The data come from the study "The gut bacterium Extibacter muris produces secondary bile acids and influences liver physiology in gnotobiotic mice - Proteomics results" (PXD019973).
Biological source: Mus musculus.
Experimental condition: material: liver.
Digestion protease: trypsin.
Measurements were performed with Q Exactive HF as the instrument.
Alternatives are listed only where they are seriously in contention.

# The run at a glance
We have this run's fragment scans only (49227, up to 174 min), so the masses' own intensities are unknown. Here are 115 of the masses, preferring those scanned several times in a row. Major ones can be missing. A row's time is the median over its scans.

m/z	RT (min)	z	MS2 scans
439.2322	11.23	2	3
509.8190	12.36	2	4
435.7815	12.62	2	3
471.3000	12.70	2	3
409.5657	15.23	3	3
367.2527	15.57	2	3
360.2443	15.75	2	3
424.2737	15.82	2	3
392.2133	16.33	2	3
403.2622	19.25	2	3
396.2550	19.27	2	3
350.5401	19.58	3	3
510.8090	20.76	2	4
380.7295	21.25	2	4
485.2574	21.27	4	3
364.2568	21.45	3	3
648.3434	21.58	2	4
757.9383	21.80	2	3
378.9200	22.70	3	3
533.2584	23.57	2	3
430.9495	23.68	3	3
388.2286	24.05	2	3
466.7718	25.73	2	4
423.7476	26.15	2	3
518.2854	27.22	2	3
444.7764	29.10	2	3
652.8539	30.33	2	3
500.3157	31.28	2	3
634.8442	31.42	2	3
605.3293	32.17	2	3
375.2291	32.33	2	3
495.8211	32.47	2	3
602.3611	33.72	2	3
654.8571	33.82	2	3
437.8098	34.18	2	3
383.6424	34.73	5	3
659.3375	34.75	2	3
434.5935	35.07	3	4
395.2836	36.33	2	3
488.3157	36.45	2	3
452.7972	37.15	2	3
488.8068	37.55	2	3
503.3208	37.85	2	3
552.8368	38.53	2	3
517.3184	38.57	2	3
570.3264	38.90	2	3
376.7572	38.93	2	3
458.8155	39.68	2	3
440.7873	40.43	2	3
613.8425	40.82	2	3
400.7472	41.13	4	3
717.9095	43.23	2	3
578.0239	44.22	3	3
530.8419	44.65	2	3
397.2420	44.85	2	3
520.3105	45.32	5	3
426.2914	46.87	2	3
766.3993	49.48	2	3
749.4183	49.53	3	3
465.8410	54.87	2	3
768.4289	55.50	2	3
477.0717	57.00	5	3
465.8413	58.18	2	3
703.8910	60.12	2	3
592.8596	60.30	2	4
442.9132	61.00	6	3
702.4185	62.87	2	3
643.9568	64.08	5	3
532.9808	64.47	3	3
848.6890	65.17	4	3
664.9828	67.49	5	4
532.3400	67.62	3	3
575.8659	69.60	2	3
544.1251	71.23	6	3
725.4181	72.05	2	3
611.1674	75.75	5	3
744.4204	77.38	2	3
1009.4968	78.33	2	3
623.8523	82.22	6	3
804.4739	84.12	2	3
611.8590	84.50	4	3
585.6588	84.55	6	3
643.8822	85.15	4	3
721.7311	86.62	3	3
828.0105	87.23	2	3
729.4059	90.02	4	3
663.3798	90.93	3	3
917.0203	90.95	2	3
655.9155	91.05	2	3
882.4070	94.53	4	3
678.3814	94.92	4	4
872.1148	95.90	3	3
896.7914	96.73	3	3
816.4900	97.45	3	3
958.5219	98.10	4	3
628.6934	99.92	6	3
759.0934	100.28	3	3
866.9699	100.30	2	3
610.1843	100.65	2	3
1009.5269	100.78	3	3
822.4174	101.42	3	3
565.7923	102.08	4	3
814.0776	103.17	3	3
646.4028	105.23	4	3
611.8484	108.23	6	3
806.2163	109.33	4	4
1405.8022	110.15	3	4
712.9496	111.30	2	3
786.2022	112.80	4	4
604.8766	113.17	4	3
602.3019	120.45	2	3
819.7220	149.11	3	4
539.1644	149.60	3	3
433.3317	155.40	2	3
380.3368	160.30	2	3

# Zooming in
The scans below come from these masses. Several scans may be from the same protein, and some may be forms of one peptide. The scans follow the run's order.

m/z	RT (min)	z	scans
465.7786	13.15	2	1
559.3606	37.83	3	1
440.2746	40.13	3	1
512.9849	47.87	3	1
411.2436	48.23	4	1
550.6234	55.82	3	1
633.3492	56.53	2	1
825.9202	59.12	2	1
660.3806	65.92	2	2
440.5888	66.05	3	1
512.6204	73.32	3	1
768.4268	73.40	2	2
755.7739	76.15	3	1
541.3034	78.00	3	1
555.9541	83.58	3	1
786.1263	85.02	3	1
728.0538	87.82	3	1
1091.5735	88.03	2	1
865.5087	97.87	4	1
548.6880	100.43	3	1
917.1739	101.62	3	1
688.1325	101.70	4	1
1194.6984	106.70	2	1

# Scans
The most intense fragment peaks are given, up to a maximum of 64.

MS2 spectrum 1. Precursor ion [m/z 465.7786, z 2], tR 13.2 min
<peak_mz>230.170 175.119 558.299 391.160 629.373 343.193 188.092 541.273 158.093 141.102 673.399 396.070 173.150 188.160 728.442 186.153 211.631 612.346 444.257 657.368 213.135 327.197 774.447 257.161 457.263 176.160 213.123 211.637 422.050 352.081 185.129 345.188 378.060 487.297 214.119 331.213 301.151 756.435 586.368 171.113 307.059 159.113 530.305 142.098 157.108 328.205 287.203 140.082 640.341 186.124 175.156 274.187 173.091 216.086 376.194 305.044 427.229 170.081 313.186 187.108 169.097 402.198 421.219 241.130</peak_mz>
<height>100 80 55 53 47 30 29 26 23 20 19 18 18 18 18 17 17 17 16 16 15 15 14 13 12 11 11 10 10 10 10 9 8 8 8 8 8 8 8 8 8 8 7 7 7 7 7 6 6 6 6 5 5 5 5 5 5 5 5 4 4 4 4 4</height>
Ion assignments: 157.108 -> y1-H2O+; 158.093 -> y1-NH3+; 175.119 -> y1+; 214.119 -> b4-NH3++; 241.130 -> b2-NH3+; 257.161 -> y2-NH3+; 274.187 -> y2+; 301.151 -> SVN internal; 313.186 -> VNV internal; 345.188 -> b3+; 402.198 -> TSVN internal; 427.229 -> b4-NH3+; 444.257 -> b4+; 457.263 -> parent-NH3++; 487.297 -> y4+; 530.305 -> a5+; 541.273 -> b5-NH3+; 558.299 -> b5+; 586.368 -> y5+; 629.373 -> a6+; 640.341 -> b6-NH3+; 657.368 -> b6+; 673.399 -> y6+; 728.442 -> a7+; 756.435 -> b7+; 774.447 -> y7+
Call: RTSVNVVR 99%

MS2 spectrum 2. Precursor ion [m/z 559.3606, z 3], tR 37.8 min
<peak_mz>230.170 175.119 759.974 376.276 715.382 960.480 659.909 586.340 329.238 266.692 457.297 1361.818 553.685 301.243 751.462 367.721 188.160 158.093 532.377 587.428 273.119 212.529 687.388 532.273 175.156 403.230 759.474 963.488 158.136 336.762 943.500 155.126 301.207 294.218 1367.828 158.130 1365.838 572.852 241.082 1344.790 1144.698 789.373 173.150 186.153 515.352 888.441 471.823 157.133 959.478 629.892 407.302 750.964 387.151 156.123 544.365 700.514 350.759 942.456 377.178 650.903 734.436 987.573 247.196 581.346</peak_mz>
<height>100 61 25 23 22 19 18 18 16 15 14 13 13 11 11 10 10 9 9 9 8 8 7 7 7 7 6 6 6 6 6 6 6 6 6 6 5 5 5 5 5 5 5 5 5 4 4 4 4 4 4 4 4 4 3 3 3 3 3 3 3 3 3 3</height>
Ion assignments: 230.170 -> tag ion; 266.692 -> y2++; 294.218 -> b1++; 350.759 -> b2++; 367.721 -> y4++; 376.276 -> y1+; 407.302 -> b3++; 471.823 -> b4++; 515.352 -> y2-NH3+; 532.377 -> y2+; 553.685 -> parent-NH3+++; 572.852 -> b6++; 587.428 -> b1+; 650.903 -> b7++; 700.514 -> b2+; 734.436 -> y4+; 1144.698 -> b6+
Call: [TMT6plex]-K[TMT6plex]ILESDRK[TMT6plex] 99%

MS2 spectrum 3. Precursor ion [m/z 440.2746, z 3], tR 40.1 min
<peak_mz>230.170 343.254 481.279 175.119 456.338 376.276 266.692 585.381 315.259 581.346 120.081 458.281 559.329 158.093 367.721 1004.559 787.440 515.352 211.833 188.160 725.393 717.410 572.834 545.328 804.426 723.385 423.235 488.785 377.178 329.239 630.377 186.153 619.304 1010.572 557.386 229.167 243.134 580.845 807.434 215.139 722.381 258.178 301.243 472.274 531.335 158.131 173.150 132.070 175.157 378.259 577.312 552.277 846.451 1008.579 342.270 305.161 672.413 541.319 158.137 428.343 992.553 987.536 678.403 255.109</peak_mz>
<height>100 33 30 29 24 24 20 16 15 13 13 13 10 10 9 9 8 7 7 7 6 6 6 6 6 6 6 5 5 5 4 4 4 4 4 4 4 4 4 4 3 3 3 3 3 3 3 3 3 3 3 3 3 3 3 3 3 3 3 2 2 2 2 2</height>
Compared with scan 2, this peptide measures about 357.26 Da lighter. Shared peaks include that scan's y1+, y2++ and y4++. Moved by the same mass, divided by the ion's charge: that scan's b2+ to 343.254 (b1+ here), b6+ to 787.440 (b5+ here), b7++ to 472.274 (b6++ here).
Ion assignments: 230.170 -> tag ion; 258.178 -> y2-NH3++; 266.692 -> y2++; 315.259 -> a1+; 343.254 -> b1+; 367.721 -> y4++; 376.276 -> y1+; 423.235 -> y5-H2O++; 428.343 -> a2+; 456.338 -> b2+; 472.274 -> b6++; 488.785 -> y6++; 515.352 -> y2-NH3+; 557.386 -> a3+; 585.381 -> b3+; 630.377 -> y3-NH3+; 672.413 -> b4+; 717.410 -> y4-NH3+; 787.440 -> b5+; 846.451 -> y5-NH3+
Call: [TMT6plex]-ILESDRK[TMT6plex] 99%

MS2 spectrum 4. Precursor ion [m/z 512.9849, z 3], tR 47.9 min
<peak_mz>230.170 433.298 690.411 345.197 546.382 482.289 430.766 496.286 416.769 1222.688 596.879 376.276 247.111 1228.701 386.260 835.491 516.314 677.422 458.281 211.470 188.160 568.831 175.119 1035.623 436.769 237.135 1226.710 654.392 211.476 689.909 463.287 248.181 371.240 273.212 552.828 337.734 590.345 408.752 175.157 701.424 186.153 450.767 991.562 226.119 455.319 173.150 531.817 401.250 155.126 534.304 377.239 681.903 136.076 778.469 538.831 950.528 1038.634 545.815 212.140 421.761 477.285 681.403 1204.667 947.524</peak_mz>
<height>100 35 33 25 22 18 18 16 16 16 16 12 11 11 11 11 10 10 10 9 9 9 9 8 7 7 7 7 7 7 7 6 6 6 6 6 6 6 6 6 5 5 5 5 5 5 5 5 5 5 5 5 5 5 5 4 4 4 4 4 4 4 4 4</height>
Ion assignments: 230.170 -> tag ion; 345.197 -> b1+; 371.240 -> b3-H2O++; 376.276 -> y1+; 421.761 -> b4-H2O++; 430.766 -> b4++; 433.298 -> y2+; 496.286 -> b5++; 546.382 -> y3+; 552.828 -> b6++; 596.879 -> y7++; 677.422 -> y4+; 778.469 -> y5+; 835.491 -> y6+; 991.562 -> b5+
Call: [TMT6plex]-DK[TMT6plex]GTMLGK[TMT6plex] 99%

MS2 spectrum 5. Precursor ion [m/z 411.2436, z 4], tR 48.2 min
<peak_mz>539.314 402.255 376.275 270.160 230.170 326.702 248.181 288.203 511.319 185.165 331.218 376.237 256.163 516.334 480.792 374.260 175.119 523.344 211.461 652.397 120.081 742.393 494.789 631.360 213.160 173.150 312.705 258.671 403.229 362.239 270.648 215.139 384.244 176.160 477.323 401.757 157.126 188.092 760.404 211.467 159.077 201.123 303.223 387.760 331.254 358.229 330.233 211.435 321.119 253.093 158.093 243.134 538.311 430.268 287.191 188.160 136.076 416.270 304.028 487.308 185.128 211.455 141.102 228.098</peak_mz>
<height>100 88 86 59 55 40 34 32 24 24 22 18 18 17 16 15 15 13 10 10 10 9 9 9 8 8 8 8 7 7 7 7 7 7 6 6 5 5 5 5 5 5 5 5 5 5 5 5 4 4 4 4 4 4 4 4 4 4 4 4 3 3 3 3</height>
Ion assignments: 159.077 -> GT internal; 185.165 -> IV-CO internal; 213.160 -> IV internal; 215.139 -> LE-CO internal; 230.170 -> tag ion; 243.134 -> LE internal; 258.671 -> y3-H2O++; 270.160 -> b3++; 303.223 -> a1+; 326.702 -> b4++; 331.218 -> b1+; 374.260 -> a2+; 376.237 -> b5++; 376.275 -> y1+; 384.244 -> b2-H2O+; 402.255 -> b2+; 477.323 -> y2+; 511.319 -> a3+; 516.334 -> y3-H2O+; 539.314 -> b3+; 631.360 -> y4-H2O+; 652.397 -> b4+; 760.404 -> y5-H2O+
Call: [TMT6plex]-TAHIVLEDGTK[TMT6plex] 99%

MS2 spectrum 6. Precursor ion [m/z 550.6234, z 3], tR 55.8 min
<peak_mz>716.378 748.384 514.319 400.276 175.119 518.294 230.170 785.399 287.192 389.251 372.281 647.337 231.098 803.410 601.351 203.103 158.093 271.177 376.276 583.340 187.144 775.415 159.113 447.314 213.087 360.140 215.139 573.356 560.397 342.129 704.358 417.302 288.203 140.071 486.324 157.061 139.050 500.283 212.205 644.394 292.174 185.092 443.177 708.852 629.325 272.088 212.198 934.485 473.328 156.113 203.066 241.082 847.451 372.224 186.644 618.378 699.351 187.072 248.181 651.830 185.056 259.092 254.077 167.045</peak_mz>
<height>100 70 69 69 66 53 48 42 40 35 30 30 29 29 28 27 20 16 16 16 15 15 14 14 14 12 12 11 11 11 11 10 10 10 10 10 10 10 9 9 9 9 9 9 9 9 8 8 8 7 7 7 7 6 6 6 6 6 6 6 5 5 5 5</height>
Ion assignments: 158.093 -> y1-NH3+; 175.119 -> y1+; 185.056 -> SD-H2O internal; 187.144 -> TL-CO internal; 203.066 -> SD internal; 203.103 -> TE-CO internal; 213.087 -> TE-H2O internal; 215.139 -> TL internal; 230.170 -> tag ion; 231.098 -> TE internal; 241.082 -> EE-H2O internal; 259.092 -> EE internal; 271.177 -> y2-NH3+; 287.192 -> b1+; 288.203 -> y2+; 342.129 -> TEE-H2O internal; 360.140 -> TEE internal; 372.224 -> y3-NH3+; 372.281 -> a2+; 389.251 -> y3+; 400.276 -> b2+; 486.324 -> a3+; 500.283 -> y4-H2O+; 514.319 -> b3+; 518.294 -> y4+; 573.356 -> a4+; 583.340 -> b4-H2O+; 601.351 -> b4+; 629.325 -> y5-H2O+; 647.337 -> y5+; 699.351 -> b5-NH3+; 716.378 -> b5+; 748.384 -> y6+; 775.415 -> a6+; 785.399 -> b6-H2O+; 803.410 -> b6+; 847.451 -> y7+; 934.485 -> y8+
Call: [TMT6plex]-GLNSDSVTEETLR 99%

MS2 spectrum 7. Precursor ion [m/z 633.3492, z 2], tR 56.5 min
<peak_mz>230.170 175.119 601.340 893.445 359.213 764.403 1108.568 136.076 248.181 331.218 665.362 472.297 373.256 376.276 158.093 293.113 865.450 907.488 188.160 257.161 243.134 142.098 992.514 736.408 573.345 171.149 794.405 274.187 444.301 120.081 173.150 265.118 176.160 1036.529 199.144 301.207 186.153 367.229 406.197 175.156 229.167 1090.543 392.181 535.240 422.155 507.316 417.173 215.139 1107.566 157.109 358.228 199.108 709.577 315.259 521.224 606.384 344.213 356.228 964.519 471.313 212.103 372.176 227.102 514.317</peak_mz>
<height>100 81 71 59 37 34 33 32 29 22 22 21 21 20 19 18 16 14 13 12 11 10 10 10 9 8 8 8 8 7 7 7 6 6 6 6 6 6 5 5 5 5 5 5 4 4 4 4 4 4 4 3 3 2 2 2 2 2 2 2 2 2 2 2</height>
Ion assignments: 136.076 -> imm Y; 157.109 -> y1-H2O+; 158.093 -> y1-NH3+; 171.149 -> VV-CO internal; 175.119 -> y1+; 199.144 -> VV internal; 215.139 -> IE-CO internal; 230.170 -> tag ion; 243.134 -> IE internal; 257.161 -> y2-NH3+; 265.118 -> EY-CO internal; 274.187 -> y2+; 293.113 -> EY internal; 331.218 -> a1+; 356.228 -> y3-NH3+; 359.213 -> b1+; 373.256 -> y3+; 392.181 -> YEV internal; 406.197 -> IEY internal; 422.155 -> EYE internal; 444.301 -> a2+; 472.297 -> b2+; 521.224 -> EYEV internal; 535.240 -> IEYE internal; 573.345 -> a3+; 601.340 -> b3+; 665.362 -> y5+; 736.408 -> a4+; 764.403 -> b4+; 794.405 -> y6+; 865.450 -> a5+; 893.445 -> b5+; 907.488 -> y7+; 964.519 -> a6+; 992.514 -> b6+
Call: [TMT6plex]-EIEYEVVR 99%

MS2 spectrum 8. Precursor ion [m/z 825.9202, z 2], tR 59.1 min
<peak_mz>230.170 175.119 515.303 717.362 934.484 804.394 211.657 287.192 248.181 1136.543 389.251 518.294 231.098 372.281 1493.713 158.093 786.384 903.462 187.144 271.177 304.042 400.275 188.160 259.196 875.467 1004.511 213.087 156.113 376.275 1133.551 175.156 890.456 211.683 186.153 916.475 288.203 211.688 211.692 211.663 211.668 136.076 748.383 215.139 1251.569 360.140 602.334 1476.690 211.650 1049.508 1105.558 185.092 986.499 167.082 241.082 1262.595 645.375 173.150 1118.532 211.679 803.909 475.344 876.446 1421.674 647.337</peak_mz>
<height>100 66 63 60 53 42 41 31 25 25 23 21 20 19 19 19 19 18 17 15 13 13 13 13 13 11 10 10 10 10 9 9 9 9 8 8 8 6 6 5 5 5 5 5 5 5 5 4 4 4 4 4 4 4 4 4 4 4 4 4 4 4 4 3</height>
Compared with scan 6, this peptide measures about 0.98 Da heavier. Recurring here: scan 6's b2+, y1+, y2+, y3+, y4+, y5+, y6+ and y8+. Moved by the same mass: that scan's b3+ to 515.303, b4+ to 602.334, b5+ to 717.362, b6+ to 804.394.
Ion assignments: 158.093 -> y1-NH3+; 175.119 -> y1+; 187.144 -> TL-CO internal; 213.087 -> TE-H2O internal; 215.139 -> TL internal; 230.170 -> tag ion; 231.098 -> TE internal; 259.196 -> a1+; 271.177 -> y2-NH3+; 287.192 -> b1+; 288.203 -> y2+; 360.140 -> TEE internal; 372.281 -> a2+; 389.251 -> y3+; 400.275 -> b2+; 515.303 -> b3+; 518.294 -> y4+; 602.334 -> b4+; 647.337 -> y5+; 717.362 -> b5+; 748.383 -> y6+; 786.384 -> b6-H2O+; 804.394 -> b6+; 875.467 -> a7+; 903.462 -> b7+; 916.475 -> y8-H2O+; 934.484 -> y8+; 986.499 -> b8-H2O+; 1004.511 -> b8+; 1049.508 -> y9+; 1105.558 -> a9+; 1118.532 -> y10-H2O+; 1133.551 -> b9+; 1136.543 -> y10+; 1251.569 -> y11+; 1262.595 -> b10+
Call: [TMT6plex]-GLN[Deamidated]SDSVTEETLR 99%

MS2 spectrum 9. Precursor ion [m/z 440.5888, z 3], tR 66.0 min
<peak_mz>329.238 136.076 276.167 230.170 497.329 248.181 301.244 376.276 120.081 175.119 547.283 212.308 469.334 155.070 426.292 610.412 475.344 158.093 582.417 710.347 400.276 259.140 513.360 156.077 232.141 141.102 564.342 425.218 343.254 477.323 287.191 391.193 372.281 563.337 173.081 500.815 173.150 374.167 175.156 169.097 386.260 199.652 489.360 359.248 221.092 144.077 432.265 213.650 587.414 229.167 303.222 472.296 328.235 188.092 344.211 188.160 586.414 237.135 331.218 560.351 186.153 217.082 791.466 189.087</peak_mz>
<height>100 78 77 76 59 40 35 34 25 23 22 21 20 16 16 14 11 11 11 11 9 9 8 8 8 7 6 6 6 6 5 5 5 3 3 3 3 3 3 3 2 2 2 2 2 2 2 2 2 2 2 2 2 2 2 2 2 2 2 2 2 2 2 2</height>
Ion assignments: 136.076 -> imm Y; 141.102 -> PA-CO internal; 158.093 -> y1-NH3+; 169.097 -> PA internal; 175.119 -> y1+; 189.087 -> DT-CO internal; 217.082 -> DT internal; 221.092 -> YG internal; 230.170 -> tag ion; 259.140 -> y2-NH3+; 276.167 -> y2+; 301.244 -> a1+; 329.238 -> b1+; 374.167 -> y3-NH3+; 391.193 -> y3+; 426.292 -> b2+; 469.334 -> a3+; 497.329 -> b3+; 547.283 -> y5+; 582.417 -> a4+; 610.412 -> b4+; 710.347 -> y6+
Call: [TMT6plex]-VPAIYGVDTR 99%

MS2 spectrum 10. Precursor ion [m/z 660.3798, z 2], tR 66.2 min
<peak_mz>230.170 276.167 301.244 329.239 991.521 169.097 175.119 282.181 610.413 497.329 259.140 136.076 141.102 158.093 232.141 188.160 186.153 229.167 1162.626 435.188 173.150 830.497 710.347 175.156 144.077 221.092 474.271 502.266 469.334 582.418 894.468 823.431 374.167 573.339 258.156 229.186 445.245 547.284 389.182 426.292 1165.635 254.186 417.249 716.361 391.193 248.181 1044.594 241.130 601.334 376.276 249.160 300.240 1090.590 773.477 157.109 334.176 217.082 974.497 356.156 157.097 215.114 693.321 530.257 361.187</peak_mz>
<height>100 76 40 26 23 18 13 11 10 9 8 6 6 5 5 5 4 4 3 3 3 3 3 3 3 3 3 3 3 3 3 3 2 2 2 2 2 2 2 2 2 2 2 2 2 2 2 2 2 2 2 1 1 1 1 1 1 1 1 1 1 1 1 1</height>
The same neutral mass as scan 9, in a different charge state and at about the same time. The peaks in common include that scan's b2+, b3+, b4+, y1+, y2+, y3+, y5+ and y6+.
Ion assignments: 136.076 -> imm Y; 141.102 -> PA-CO internal; 157.097 -> GV internal; 157.109 -> y1-H2O+; 158.093 -> y1-NH3+; 169.097 -> PA internal; 175.119 -> y1+; 217.082 -> DT internal; 221.092 -> YG internal; 230.170 -> tag ion; 258.156 -> y2-H2O+; 259.140 -> y2-NH3+; 276.167 -> y2+; 282.181 -> PAI internal; 301.244 -> a1+; 329.239 -> b1+; 334.176 -> IYG internal; 374.167 -> y3-NH3+; 391.193 -> y3+; 426.292 -> b2+; 435.188 -> YGVD internal; 445.245 -> PAIY internal; 469.334 -> a3+; 497.329 -> b3+; 502.266 -> PAIYG internal; 530.257 -> y5-NH3+; 547.284 -> y5+; 582.418 -> a4+; 601.334 -> PAIYGV internal; 610.413 -> b4+; 693.321 -> y6-NH3+; 710.347 -> y6+; 773.477 -> b5+; 823.431 -> y7+; 830.497 -> b6+; 894.468 -> y8+; 974.497 -> y9-NH3+; 991.521 -> y9+; 1044.594 -> b8+
Call: [TMT6plex]-VPAIYGVDTR 99%

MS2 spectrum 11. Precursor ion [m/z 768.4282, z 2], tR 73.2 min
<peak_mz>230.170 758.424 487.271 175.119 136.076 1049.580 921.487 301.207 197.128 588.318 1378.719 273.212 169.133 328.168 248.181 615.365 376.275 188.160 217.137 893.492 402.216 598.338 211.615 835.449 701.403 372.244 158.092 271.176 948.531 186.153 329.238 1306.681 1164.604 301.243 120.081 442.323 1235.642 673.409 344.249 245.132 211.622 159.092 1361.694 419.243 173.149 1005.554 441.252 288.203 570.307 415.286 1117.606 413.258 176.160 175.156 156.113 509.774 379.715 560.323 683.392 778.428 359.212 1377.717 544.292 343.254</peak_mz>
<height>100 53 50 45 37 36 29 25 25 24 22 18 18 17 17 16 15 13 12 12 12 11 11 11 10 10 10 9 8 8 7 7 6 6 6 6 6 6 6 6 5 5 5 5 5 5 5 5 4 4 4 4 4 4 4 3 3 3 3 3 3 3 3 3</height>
Ion assignments: 136.076 -> imm Y; 158.092 -> y1-NH3+; 169.133 -> PV-CO internal; 175.119 -> y1+; 197.128 -> PV internal; 217.137 -> MI-CO internal; 230.170 -> tag ion; 245.132 -> MI internal; 271.176 -> y2-NH3+; 273.212 -> a1+; 288.203 -> y2+; 301.207 -> b1+; 328.168 -> PVM internal; 344.249 -> a2+; 372.244 -> b2+; 402.216 -> y3-NH3+; 419.243 -> y3+; 441.252 -> PVMI internal; 487.271 -> b3+; 560.323 -> a4+; 570.307 -> b4-H2O+; 588.318 -> b4+; 598.338 -> y5-NH3+; 615.365 -> y5+; 673.409 -> a5+; 683.392 -> b5-H2O+; 701.403 -> b5+; 758.424 -> b6+; 778.428 -> y6+; 835.449 -> y7+; 893.492 -> a7+; 921.487 -> b7+; 948.531 -> y8+; 1049.580 -> y9+; 1117.606 -> b9+; 1164.604 -> y10+; 1235.642 -> y11+
Call: [TMT6plex]-AADTIGYPVMIR 99%

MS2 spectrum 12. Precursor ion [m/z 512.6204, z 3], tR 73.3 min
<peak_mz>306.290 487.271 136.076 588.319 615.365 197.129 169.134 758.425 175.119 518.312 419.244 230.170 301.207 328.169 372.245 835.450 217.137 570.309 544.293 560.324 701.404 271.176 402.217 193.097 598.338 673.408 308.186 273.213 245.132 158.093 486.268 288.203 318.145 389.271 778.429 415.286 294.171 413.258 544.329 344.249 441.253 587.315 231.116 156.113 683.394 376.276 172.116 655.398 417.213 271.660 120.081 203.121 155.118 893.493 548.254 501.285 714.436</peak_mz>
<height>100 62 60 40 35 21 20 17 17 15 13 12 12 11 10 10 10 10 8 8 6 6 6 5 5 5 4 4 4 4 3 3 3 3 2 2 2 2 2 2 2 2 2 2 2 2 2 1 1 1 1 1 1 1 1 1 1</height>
Same neutral mass as scan 11, in a different charge state and at about the same time. The peaks in common include scan 11's b5+, b6+, y1+, y2+, y3+, y5+, y6+ and y7+.
Ion assignments: 136.076 -> imm Y; 158.093 -> y1-NH3+; 169.134 -> PV-CO internal; 175.119 -> y1+; 197.129 -> PV internal; 203.121 -> VM-CO internal; 217.137 -> MI-CO internal; 230.170 -> tag ion; 231.116 -> VM internal; 245.132 -> MI internal; 271.176 -> y2-NH3+; 273.213 -> a1+; 288.203 -> y2+; 301.207 -> b1+; 308.186 -> y5++; 318.145 -> GYP internal; 328.169 -> PVM internal; 344.249 -> a2+; 372.245 -> b2+; 402.217 -> y3-NH3+; 417.213 -> GYPV internal; 419.244 -> y3+; 441.253 -> PVMI internal; 487.271 -> b3+; 501.285 -> y4-NH3+; 518.312 -> y4+; 560.324 -> a4+; 570.309 -> b4-H2O+; 588.319 -> b4+; 598.338 -> y5-NH3+; 615.365 -> y5+; 673.408 -> a5+; 683.394 -> b5-H2O+; 701.404 -> b5+; 758.425 -> b6+; 778.429 -> y6+; 835.450 -> y7+
Call: [TMT6plex]-AADTIGYPVMIR 99%

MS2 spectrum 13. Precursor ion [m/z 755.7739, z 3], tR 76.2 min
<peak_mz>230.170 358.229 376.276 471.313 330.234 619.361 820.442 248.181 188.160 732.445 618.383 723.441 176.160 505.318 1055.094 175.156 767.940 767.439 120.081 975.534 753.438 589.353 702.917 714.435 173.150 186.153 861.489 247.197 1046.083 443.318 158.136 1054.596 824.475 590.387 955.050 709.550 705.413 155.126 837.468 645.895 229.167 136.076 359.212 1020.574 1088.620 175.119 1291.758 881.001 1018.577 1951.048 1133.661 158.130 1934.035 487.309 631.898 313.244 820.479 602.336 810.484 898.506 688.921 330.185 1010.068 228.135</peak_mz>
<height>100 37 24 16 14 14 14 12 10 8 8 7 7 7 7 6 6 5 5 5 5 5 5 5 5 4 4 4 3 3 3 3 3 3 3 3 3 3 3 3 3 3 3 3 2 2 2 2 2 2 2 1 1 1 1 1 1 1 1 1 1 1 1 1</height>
Ion assignments: 120.081 -> imm F; 228.135 -> LN internal; 230.170 -> tag ion; 330.234 -> a1+; 358.229 -> b1+; 376.276 -> y1+; 443.318 -> a2+; 471.313 -> b2+; 487.309 -> y2-H2O+; 505.318 -> y2+; 589.353 -> b6++; 590.387 -> a3+; 602.336 -> y3-NH3+; 618.383 -> b3+; 619.361 -> y3+; 645.895 -> b7++; 702.917 -> b8++; 705.413 -> b4+; 714.435 -> y4-H2O+; 723.441 -> y8++; 732.445 -> y4+; 767.439 -> b9++; 767.940 -> b9++ 13C; 820.442 -> b5+; 824.475 -> y10++; 861.489 -> y5+; 881.001 -> b11++; 975.534 -> y6+; 1088.620 -> y7+
Call: [TMT6plex]-QLFSDK[TMT6plex]LNEINEK[TMT6plex] 99%

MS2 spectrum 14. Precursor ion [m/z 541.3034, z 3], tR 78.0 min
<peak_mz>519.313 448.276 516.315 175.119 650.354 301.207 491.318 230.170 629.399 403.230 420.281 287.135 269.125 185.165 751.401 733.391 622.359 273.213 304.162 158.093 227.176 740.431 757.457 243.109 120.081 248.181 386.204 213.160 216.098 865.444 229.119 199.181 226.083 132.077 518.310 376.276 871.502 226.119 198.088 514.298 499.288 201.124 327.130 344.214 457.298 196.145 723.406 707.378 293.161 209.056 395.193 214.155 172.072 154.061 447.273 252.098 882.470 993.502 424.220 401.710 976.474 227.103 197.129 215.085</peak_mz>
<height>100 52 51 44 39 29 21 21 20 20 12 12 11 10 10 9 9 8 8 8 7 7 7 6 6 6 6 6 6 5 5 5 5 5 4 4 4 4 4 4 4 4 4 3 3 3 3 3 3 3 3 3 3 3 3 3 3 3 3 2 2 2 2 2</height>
Ion assignments: 120.081 -> imm F; 158.093 -> y1-NH3+; 175.119 -> y1+; 185.165 -> LV-CO internal; 198.088 -> TN-H2O internal; 199.181 -> IL-CO internal; 201.124 -> VE-CO internal; 213.160 -> LV internal; 216.098 -> TN internal; 227.176 -> IL internal; 229.119 -> VE internal; 230.170 -> tag ion; 243.109 -> NQ internal; 273.213 -> a1+; 287.135 -> y2-NH3+; 301.207 -> b1+; 304.162 -> y2+; 386.204 -> y3-NH3+; 403.230 -> y3+; 420.281 -> a2+; 448.276 -> b2+; 491.318 -> a3+; 499.288 -> y4-NH3+; 516.315 -> y4+; 519.313 -> b3+; 622.359 -> a4+; 629.399 -> y5+; 650.354 -> b4+; 723.406 -> a5+; 733.391 -> b5-H2O+; 740.431 -> y6-NH3+; 751.401 -> b5+; 757.457 -> y6+; 865.444 -> b6+; 871.502 -> y7+; 976.474 -> b7-NH3+; 993.502 -> b7+
Call: [TMT6plex]-AFAMTNQILVER 99%

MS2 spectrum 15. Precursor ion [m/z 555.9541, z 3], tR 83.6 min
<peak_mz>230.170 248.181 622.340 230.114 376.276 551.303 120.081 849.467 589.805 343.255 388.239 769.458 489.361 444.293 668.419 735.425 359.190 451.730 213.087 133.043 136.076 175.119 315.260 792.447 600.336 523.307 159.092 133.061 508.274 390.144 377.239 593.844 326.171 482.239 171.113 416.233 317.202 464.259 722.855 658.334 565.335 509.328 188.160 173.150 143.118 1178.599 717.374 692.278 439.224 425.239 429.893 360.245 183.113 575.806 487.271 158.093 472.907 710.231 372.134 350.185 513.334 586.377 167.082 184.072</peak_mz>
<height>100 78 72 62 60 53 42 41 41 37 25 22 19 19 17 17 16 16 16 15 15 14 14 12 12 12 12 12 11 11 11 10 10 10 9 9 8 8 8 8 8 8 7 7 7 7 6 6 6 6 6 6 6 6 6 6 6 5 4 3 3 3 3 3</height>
Ion assignments: 133.043 -> imm C(cam); 133.061 -> y1+; 136.076 -> imm Y; 213.087 -> y2-NH3+; 230.114 -> y2+; 230.170 -> tag ion; 317.202 -> b1+; 360.245 -> a2+; 372.134 -> y3-H2O+; 388.239 -> b2+; 390.144 -> y3+; 523.307 -> a3+; 551.303 -> b3+; 622.340 -> b4+; 735.425 -> b5+; 792.447 -> b6+; 849.467 -> b7+
Call: [TMT6plex]-SAYALGGLGSGIC[Carbamidomethyl]PN 99%

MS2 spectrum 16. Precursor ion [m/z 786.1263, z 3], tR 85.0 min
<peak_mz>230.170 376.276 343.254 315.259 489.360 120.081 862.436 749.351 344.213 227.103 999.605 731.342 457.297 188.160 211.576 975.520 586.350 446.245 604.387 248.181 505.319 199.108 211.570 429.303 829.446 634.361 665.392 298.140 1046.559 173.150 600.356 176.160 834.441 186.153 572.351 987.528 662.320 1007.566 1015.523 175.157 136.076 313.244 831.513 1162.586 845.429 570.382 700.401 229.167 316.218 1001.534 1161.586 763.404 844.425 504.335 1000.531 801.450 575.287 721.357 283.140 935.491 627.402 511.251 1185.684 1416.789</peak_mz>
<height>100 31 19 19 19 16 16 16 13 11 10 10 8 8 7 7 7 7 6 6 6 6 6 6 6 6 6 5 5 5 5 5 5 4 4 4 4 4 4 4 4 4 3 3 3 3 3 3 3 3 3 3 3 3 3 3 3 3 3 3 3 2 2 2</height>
Ion assignments: 230.170 -> tag ion; 283.140 -> PAN internal; 315.259 -> a1+; 343.254 -> b1+; 376.276 -> y1+; 489.360 -> y2+; 511.251 -> PANLD internal; 586.350 -> b6++; 604.387 -> y3+; 700.401 -> PMNK[TMT6plex] internal; 829.446 -> PMNK[TMT6plex]E internal; 831.513 -> y5+; 999.605 -> y7+; 1007.566 -> y13++; 1015.523 -> PMNK[TMT6plex]EW internal; 1185.684 -> y8+
Call: [TMT6plex]-LPMNK[TMT6plex]EWPANLDLK[TMT6plex] 99%

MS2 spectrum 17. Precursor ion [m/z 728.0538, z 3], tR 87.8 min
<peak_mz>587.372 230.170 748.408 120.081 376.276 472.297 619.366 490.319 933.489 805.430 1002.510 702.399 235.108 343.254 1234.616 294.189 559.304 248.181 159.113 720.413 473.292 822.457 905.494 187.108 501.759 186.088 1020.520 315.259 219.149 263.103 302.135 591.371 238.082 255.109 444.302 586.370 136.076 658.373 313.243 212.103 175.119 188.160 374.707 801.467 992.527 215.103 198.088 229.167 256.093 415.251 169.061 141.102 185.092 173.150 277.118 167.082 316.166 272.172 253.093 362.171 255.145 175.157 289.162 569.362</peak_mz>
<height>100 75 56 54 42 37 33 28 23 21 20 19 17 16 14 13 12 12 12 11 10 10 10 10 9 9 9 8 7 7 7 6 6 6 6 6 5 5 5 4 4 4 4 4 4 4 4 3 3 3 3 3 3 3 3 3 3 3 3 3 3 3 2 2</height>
Ion assignments: 120.081 -> imm F; 159.113 -> SV-CO internal; 186.088 -> GQ internal; 187.108 -> SV internal; 212.103 -> PN internal; 215.103 -> VD internal; 230.170 -> tag ion; 235.108 -> DF-CO internal; 263.103 -> DF internal; 277.118 -> EF internal; 294.189 -> y3++; 302.135 -> SVD internal; 315.259 -> a1+; 343.254 -> b1+; 362.171 -> VDF internal; 376.276 -> y1+; 444.302 -> a2+; 472.297 -> b2+; 473.292 -> y2-NH3+; 490.319 -> y2+; 569.362 -> y3-H2O+; 587.372 -> y3+; 591.371 -> a3+; 619.366 -> b3+; 702.399 -> y4+; 720.413 -> a4+; 748.408 -> b4+; 801.467 -> y5+; 805.430 -> b5+; 905.494 -> a6+; 933.489 -> b6+; 992.527 -> a7+; 1002.510 -> b7-H2O+; 1020.520 -> b7+; 1234.616 -> b9+
Call: [TMT6plex]-IEFEGQSVDFVDPNK[TMT6plex] 99%

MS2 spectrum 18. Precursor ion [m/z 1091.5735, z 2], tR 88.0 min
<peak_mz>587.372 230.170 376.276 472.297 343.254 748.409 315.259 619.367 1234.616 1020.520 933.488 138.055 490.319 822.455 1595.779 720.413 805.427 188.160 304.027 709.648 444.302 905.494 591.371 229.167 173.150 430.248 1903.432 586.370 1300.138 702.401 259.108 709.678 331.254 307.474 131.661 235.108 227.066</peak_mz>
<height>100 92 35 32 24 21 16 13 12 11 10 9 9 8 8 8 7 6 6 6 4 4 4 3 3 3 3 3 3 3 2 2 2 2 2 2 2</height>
Same neutral mass as scan 17, at another charge and at about the same time. Shared peaks include that scan's b5+, b6+, b7+, b9+, y1+, y2+, y3+ and y4+.
Ion assignments: 230.170 -> tag ion; 315.259 -> a1+; 343.254 -> b1+; 376.276 -> y1+; 444.302 -> a2+; 472.297 -> b2+; 490.319 -> y2+; 587.372 -> y3+; 591.371 -> a3+; 619.367 -> b3+; 702.401 -> y4+; 720.413 -> a4+; 748.409 -> b4+; 805.427 -> b5+; 905.494 -> a6+; 933.488 -> b6+; 1020.520 -> b7+; 1234.616 -> b9+; 1595.779 -> b12+
Call: [TMT6plex]-IEFEGQSVDFVDPNK[TMT6plex] 99%

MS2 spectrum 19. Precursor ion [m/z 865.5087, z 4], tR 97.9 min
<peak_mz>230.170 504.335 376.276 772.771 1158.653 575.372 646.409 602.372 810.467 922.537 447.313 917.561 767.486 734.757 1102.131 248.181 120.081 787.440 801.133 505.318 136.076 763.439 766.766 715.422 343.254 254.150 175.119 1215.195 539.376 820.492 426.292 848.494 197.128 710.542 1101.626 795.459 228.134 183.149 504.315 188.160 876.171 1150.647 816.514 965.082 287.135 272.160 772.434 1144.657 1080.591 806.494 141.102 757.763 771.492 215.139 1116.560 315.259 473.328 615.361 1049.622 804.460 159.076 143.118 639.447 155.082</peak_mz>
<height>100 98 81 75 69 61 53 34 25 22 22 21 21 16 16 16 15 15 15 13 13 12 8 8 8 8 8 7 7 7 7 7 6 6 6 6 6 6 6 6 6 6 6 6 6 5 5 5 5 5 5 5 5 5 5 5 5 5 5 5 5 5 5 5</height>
Compared with scan 3, the neutral mass is about 2140.20 Da heavier. The peaks in common include that scan's b1+, b5+ and y1+.
Ion assignments: 120.081 -> imm F; 159.076 -> TG internal; 197.128 -> IT-H2O internal; 215.139 -> IT internal; 228.134 -> NI internal; 230.170 -> tag ion; 254.150 -> ITG-H2O internal; 272.160 -> ITG internal; 315.259 -> a1+; 343.254 -> b1+; 376.276 -> y1+; 447.313 -> y2+; 504.335 -> y3+; 575.372 -> y4+; 615.361 -> b12+++; 646.409 -> y5+; 715.422 -> b8++; 734.757 -> b16+++; 772.771 -> b17+++; 787.440 -> b5+; 810.467 -> b18+++; 816.514 -> y7+; 820.492 -> b10++; 917.561 -> y8+; 922.537 -> b12++; 1101.626 -> b16++; 1102.131 -> b16++ 13C; 1158.653 -> b17++; 1215.195 -> b18++
Call: [TMT6plex]-ILESDRK[TMT6plex]EPLFGISTGNIITGLAAGAK[TMT6plex] 99%

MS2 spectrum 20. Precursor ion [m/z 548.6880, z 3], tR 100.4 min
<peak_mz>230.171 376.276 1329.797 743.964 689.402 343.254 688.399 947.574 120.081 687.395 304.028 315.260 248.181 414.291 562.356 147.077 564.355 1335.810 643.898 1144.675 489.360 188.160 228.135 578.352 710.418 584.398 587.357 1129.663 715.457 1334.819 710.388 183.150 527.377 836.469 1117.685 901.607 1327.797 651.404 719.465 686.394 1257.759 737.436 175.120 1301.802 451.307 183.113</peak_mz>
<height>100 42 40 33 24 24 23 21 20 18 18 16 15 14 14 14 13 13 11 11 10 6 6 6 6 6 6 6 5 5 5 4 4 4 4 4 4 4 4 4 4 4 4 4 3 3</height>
Ion assignments: 230.171 -> tag ion; 315.260 -> a1+; 343.254 -> b1+; 376.276 -> y1+; 414.291 -> b2+; 489.360 -> y2+; 527.377 -> b3+; 584.398 -> b4+; 651.404 -> y10++; 737.436 -> y4+; 947.574 -> y6+; 1117.685 -> y8+; 1301.802 -> y10+
Call: [TMT6plex]-IALGIPLPEIK[TMT6plex] and a sodium ion in place of a proton (+21.982 Da), position not fixed by the fragments 90%

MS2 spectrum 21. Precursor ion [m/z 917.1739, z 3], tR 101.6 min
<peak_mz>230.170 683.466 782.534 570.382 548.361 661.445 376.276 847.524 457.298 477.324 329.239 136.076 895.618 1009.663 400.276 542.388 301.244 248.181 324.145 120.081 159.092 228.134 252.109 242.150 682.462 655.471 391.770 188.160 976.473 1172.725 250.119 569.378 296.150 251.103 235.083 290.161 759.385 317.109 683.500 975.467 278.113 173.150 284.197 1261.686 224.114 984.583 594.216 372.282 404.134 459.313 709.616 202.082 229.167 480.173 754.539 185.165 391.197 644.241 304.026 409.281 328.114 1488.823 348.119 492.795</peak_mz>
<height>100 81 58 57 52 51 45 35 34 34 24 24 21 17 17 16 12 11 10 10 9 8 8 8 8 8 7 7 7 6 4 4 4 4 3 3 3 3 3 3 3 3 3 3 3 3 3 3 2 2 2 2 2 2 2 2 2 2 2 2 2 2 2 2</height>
Ion assignments: 136.076 -> imm Y; 159.092 -> imm W; 202.082 -> SN internal; 224.114 -> NH-CO internal; 228.134 -> LN internal; 230.170 -> tag ion; 242.150 -> AGL internal; 250.119 -> NY-CO internal; 251.103 -> YS internal; 252.109 -> NH internal; 278.113 -> NY internal; 284.197 -> GLL internal; 296.150 -> HW-CO internal; 301.244 -> a1+; 317.109 -> SND internal; 324.145 -> HW internal; 329.239 -> b1+; 372.282 -> a2+; 376.276 -> y1+; 391.197 -> LNY internal; 400.276 -> b2+; 457.298 -> b3+; 459.313 -> y2-H2O+; 477.324 -> y2+; 480.173 -> YSND internal; 492.795 -> y6++; 542.388 -> a4+; 548.361 -> y3+; 570.382 -> b4+; 655.471 -> a5+; 661.445 -> y4+; 683.466 -> b5+; 754.539 -> a6+; 782.534 -> b6+; 847.524 -> y5+; 895.618 -> b7+; 984.583 -> y6+; 1009.663 -> b8+; 1172.725 -> b9+; 1261.686 -> y8+; 1488.823 -> b12+
Call: [TMT6plex]-VAGLLVLNYSNDYNHWLATK[TMT6plex] 99%

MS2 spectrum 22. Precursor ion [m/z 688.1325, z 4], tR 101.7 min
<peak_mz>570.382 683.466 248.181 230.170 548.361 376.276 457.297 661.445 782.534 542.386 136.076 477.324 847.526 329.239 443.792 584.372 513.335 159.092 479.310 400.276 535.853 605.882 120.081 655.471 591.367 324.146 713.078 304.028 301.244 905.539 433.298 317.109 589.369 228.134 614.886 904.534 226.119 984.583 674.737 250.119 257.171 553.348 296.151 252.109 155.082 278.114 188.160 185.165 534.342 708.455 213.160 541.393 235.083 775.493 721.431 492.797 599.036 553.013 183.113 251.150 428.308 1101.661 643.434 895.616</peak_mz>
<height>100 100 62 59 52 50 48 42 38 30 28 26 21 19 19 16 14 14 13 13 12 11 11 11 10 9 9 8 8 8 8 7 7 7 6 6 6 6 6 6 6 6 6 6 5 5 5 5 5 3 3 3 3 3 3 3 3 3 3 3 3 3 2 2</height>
Same neutral mass as scan 21, at another charge and at about the same time. Recurring here: scan 21's b7+, y1+, y2+, y3+, y4+, y5+, y6+ and y6++.
Ion assignments: 136.076 -> imm Y; 159.092 -> imm W; 185.165 -> LV-CO internal; 213.160 -> LV internal; 228.134 -> LN internal; 230.170 -> tag ion; 250.119 -> NY-CO internal; 252.109 -> NH internal; 278.114 -> NY internal; 296.151 -> HW-CO internal; 301.244 -> a1+; 317.109 -> SND internal; 324.146 -> HW internal; 329.239 -> b1+; 376.276 -> y1+; 400.276 -> b2+; 457.297 -> b3+; 477.324 -> y2+; 492.797 -> y6++; 542.386 -> a4+; 548.361 -> y3+; 570.382 -> b4+; 643.434 -> y4-H2O+; 655.471 -> a5+; 661.445 -> y4+; 683.466 -> b5+; 782.534 -> b6+; 847.526 -> y5+; 895.616 -> b7+; 984.583 -> y6+
Call: [TMT6plex]-VAGLLVLNYSNDYNHWLATK[TMT6plex] 99%

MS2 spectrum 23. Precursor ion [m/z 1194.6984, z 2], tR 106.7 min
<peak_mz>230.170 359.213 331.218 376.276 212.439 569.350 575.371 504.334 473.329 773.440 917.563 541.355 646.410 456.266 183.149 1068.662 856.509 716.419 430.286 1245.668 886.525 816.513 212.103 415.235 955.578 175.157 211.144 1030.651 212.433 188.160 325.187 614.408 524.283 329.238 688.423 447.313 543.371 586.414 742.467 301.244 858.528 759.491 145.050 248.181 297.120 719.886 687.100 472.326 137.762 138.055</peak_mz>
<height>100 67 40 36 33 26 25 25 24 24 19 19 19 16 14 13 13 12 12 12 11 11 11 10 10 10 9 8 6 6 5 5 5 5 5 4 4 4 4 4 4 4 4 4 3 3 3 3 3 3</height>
Relative to scan 19, this peptide measures about 1070.62 Da lighter. Shared peaks include scan 19's y1+, y2+, y3+, y4+, y5+, y7+ and y8+.
Ion assignments: 183.149 -> PL-CO internal; 211.144 -> PL internal; 230.170 -> tag ion; 331.218 -> a1+; 359.213 -> b1+; 376.276 -> y1+; 415.235 -> PLFG internal; 430.286 -> y2-NH3+; 447.313 -> y2+; 456.266 -> b2+; 504.334 -> y3+; 541.355 -> a3+; 569.350 -> b3+; 575.371 -> y4+; 646.410 -> y5+; 688.423 -> a4+; 716.419 -> b4+; 742.467 -> y6-NH3+; 759.491 -> y6+; 773.440 -> b5+; 816.513 -> y7+; 858.528 -> a6+; 886.525 -> b6+; 917.563 -> y8+; 1030.651 -> y9+; 1245.668 -> b10+
Call: [TMT6plex]-EPLFGISTGNIITGLAAGAK[TMT6plex] 99%

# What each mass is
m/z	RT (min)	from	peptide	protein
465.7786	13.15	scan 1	RTSVNVVR	Cps1
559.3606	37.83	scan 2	[TMT6plex]-K[TMT6plex]ILESDRK[TMT6plex]	Cps1
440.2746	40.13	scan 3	[TMT6plex]-ILESDRK[TMT6plex]	Cps1
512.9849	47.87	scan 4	[TMT6plex]-DK[TMT6plex]GTMLGK[TMT6plex]	Cps1
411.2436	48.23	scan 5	[TMT6plex]-TAHIVLEDGTK[TMT6plex]	Cps1
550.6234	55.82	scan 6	[TMT6plex]-GLNSDSVTEETLR	Cps1
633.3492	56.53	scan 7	[TMT6plex]-EIEYEVVR	Cps1 (or a close relative)
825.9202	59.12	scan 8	[TMT6plex]-GLN[Deamidated]SDSVTEETLR	Cps1
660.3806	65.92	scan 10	[TMT6plex]-VPAIYGVDTR	Cps1
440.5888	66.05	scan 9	[TMT6plex]-VPAIYGVDTR	Cps1
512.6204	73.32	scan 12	[TMT6plex]-AADTIGYPVMIR	Cps1
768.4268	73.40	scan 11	[TMT6plex]-AADTIGYPVMIR	Cps1
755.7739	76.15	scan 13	[TMT6plex]-QLFSDK[TMT6plex]LNEINEK[TMT6plex]	Cps1
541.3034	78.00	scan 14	[TMT6plex]-AFAMTNQILVER	Cps1
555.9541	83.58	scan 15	[TMT6plex]-SAYALGGLGSGIC[Carbamidomethyl]PN	Cps1
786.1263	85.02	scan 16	[TMT6plex]-LPMNK[TMT6plex]EWPANLDLK[TMT6plex]	Cps1
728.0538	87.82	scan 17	[TMT6plex]-IEFEGQSVDFVDPNK[TMT6plex]	Cps1
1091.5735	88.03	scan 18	[TMT6plex]-IEFEGQSVDFVDPNK[TMT6plex]	Cps1
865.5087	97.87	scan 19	[TMT6plex]-ILESDRK[TMT6plex]EPLFGISTGNIITGLAAGAK[TMT6plex]	Cps1
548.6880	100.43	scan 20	[TMT6plex]-IALGIPLPEIK[TMT6plex] + a sodium ion in place of a proton (+21.982 Da) (site open)	Cps1
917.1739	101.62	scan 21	[TMT6plex]-VAGLLVLNYSNDYNHWLATK[TMT6plex]	Cps1
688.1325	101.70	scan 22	[TMT6plex]-VAGLLVLNYSNDYNHWLATK[TMT6plex]	Cps1
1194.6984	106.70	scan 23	[TMT6plex]-EPLFGISTGNIITGLAAGAK[TMT6plex]	Cps1

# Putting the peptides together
- Scans 1, 2, 3, 4, 5, 6, 7, 8, 9, 10, 11, 12, 13, 14, 15, 16, 17, 18, 19, 20, 21, 22 and 23: 18 peptides of Carbamoyl-phosphate synthase [ammonia], mitochondrial (Cps1, Q8C196). These scans cover residues 45-55, 128-147, 158-167, 175-197, 280-307, 548-560, 576-602, 613-624, 631-638, 682-689, 741-751, 827-840 and 893-905 of its 1500 residues. 1 of the peptides could also come from a close relative.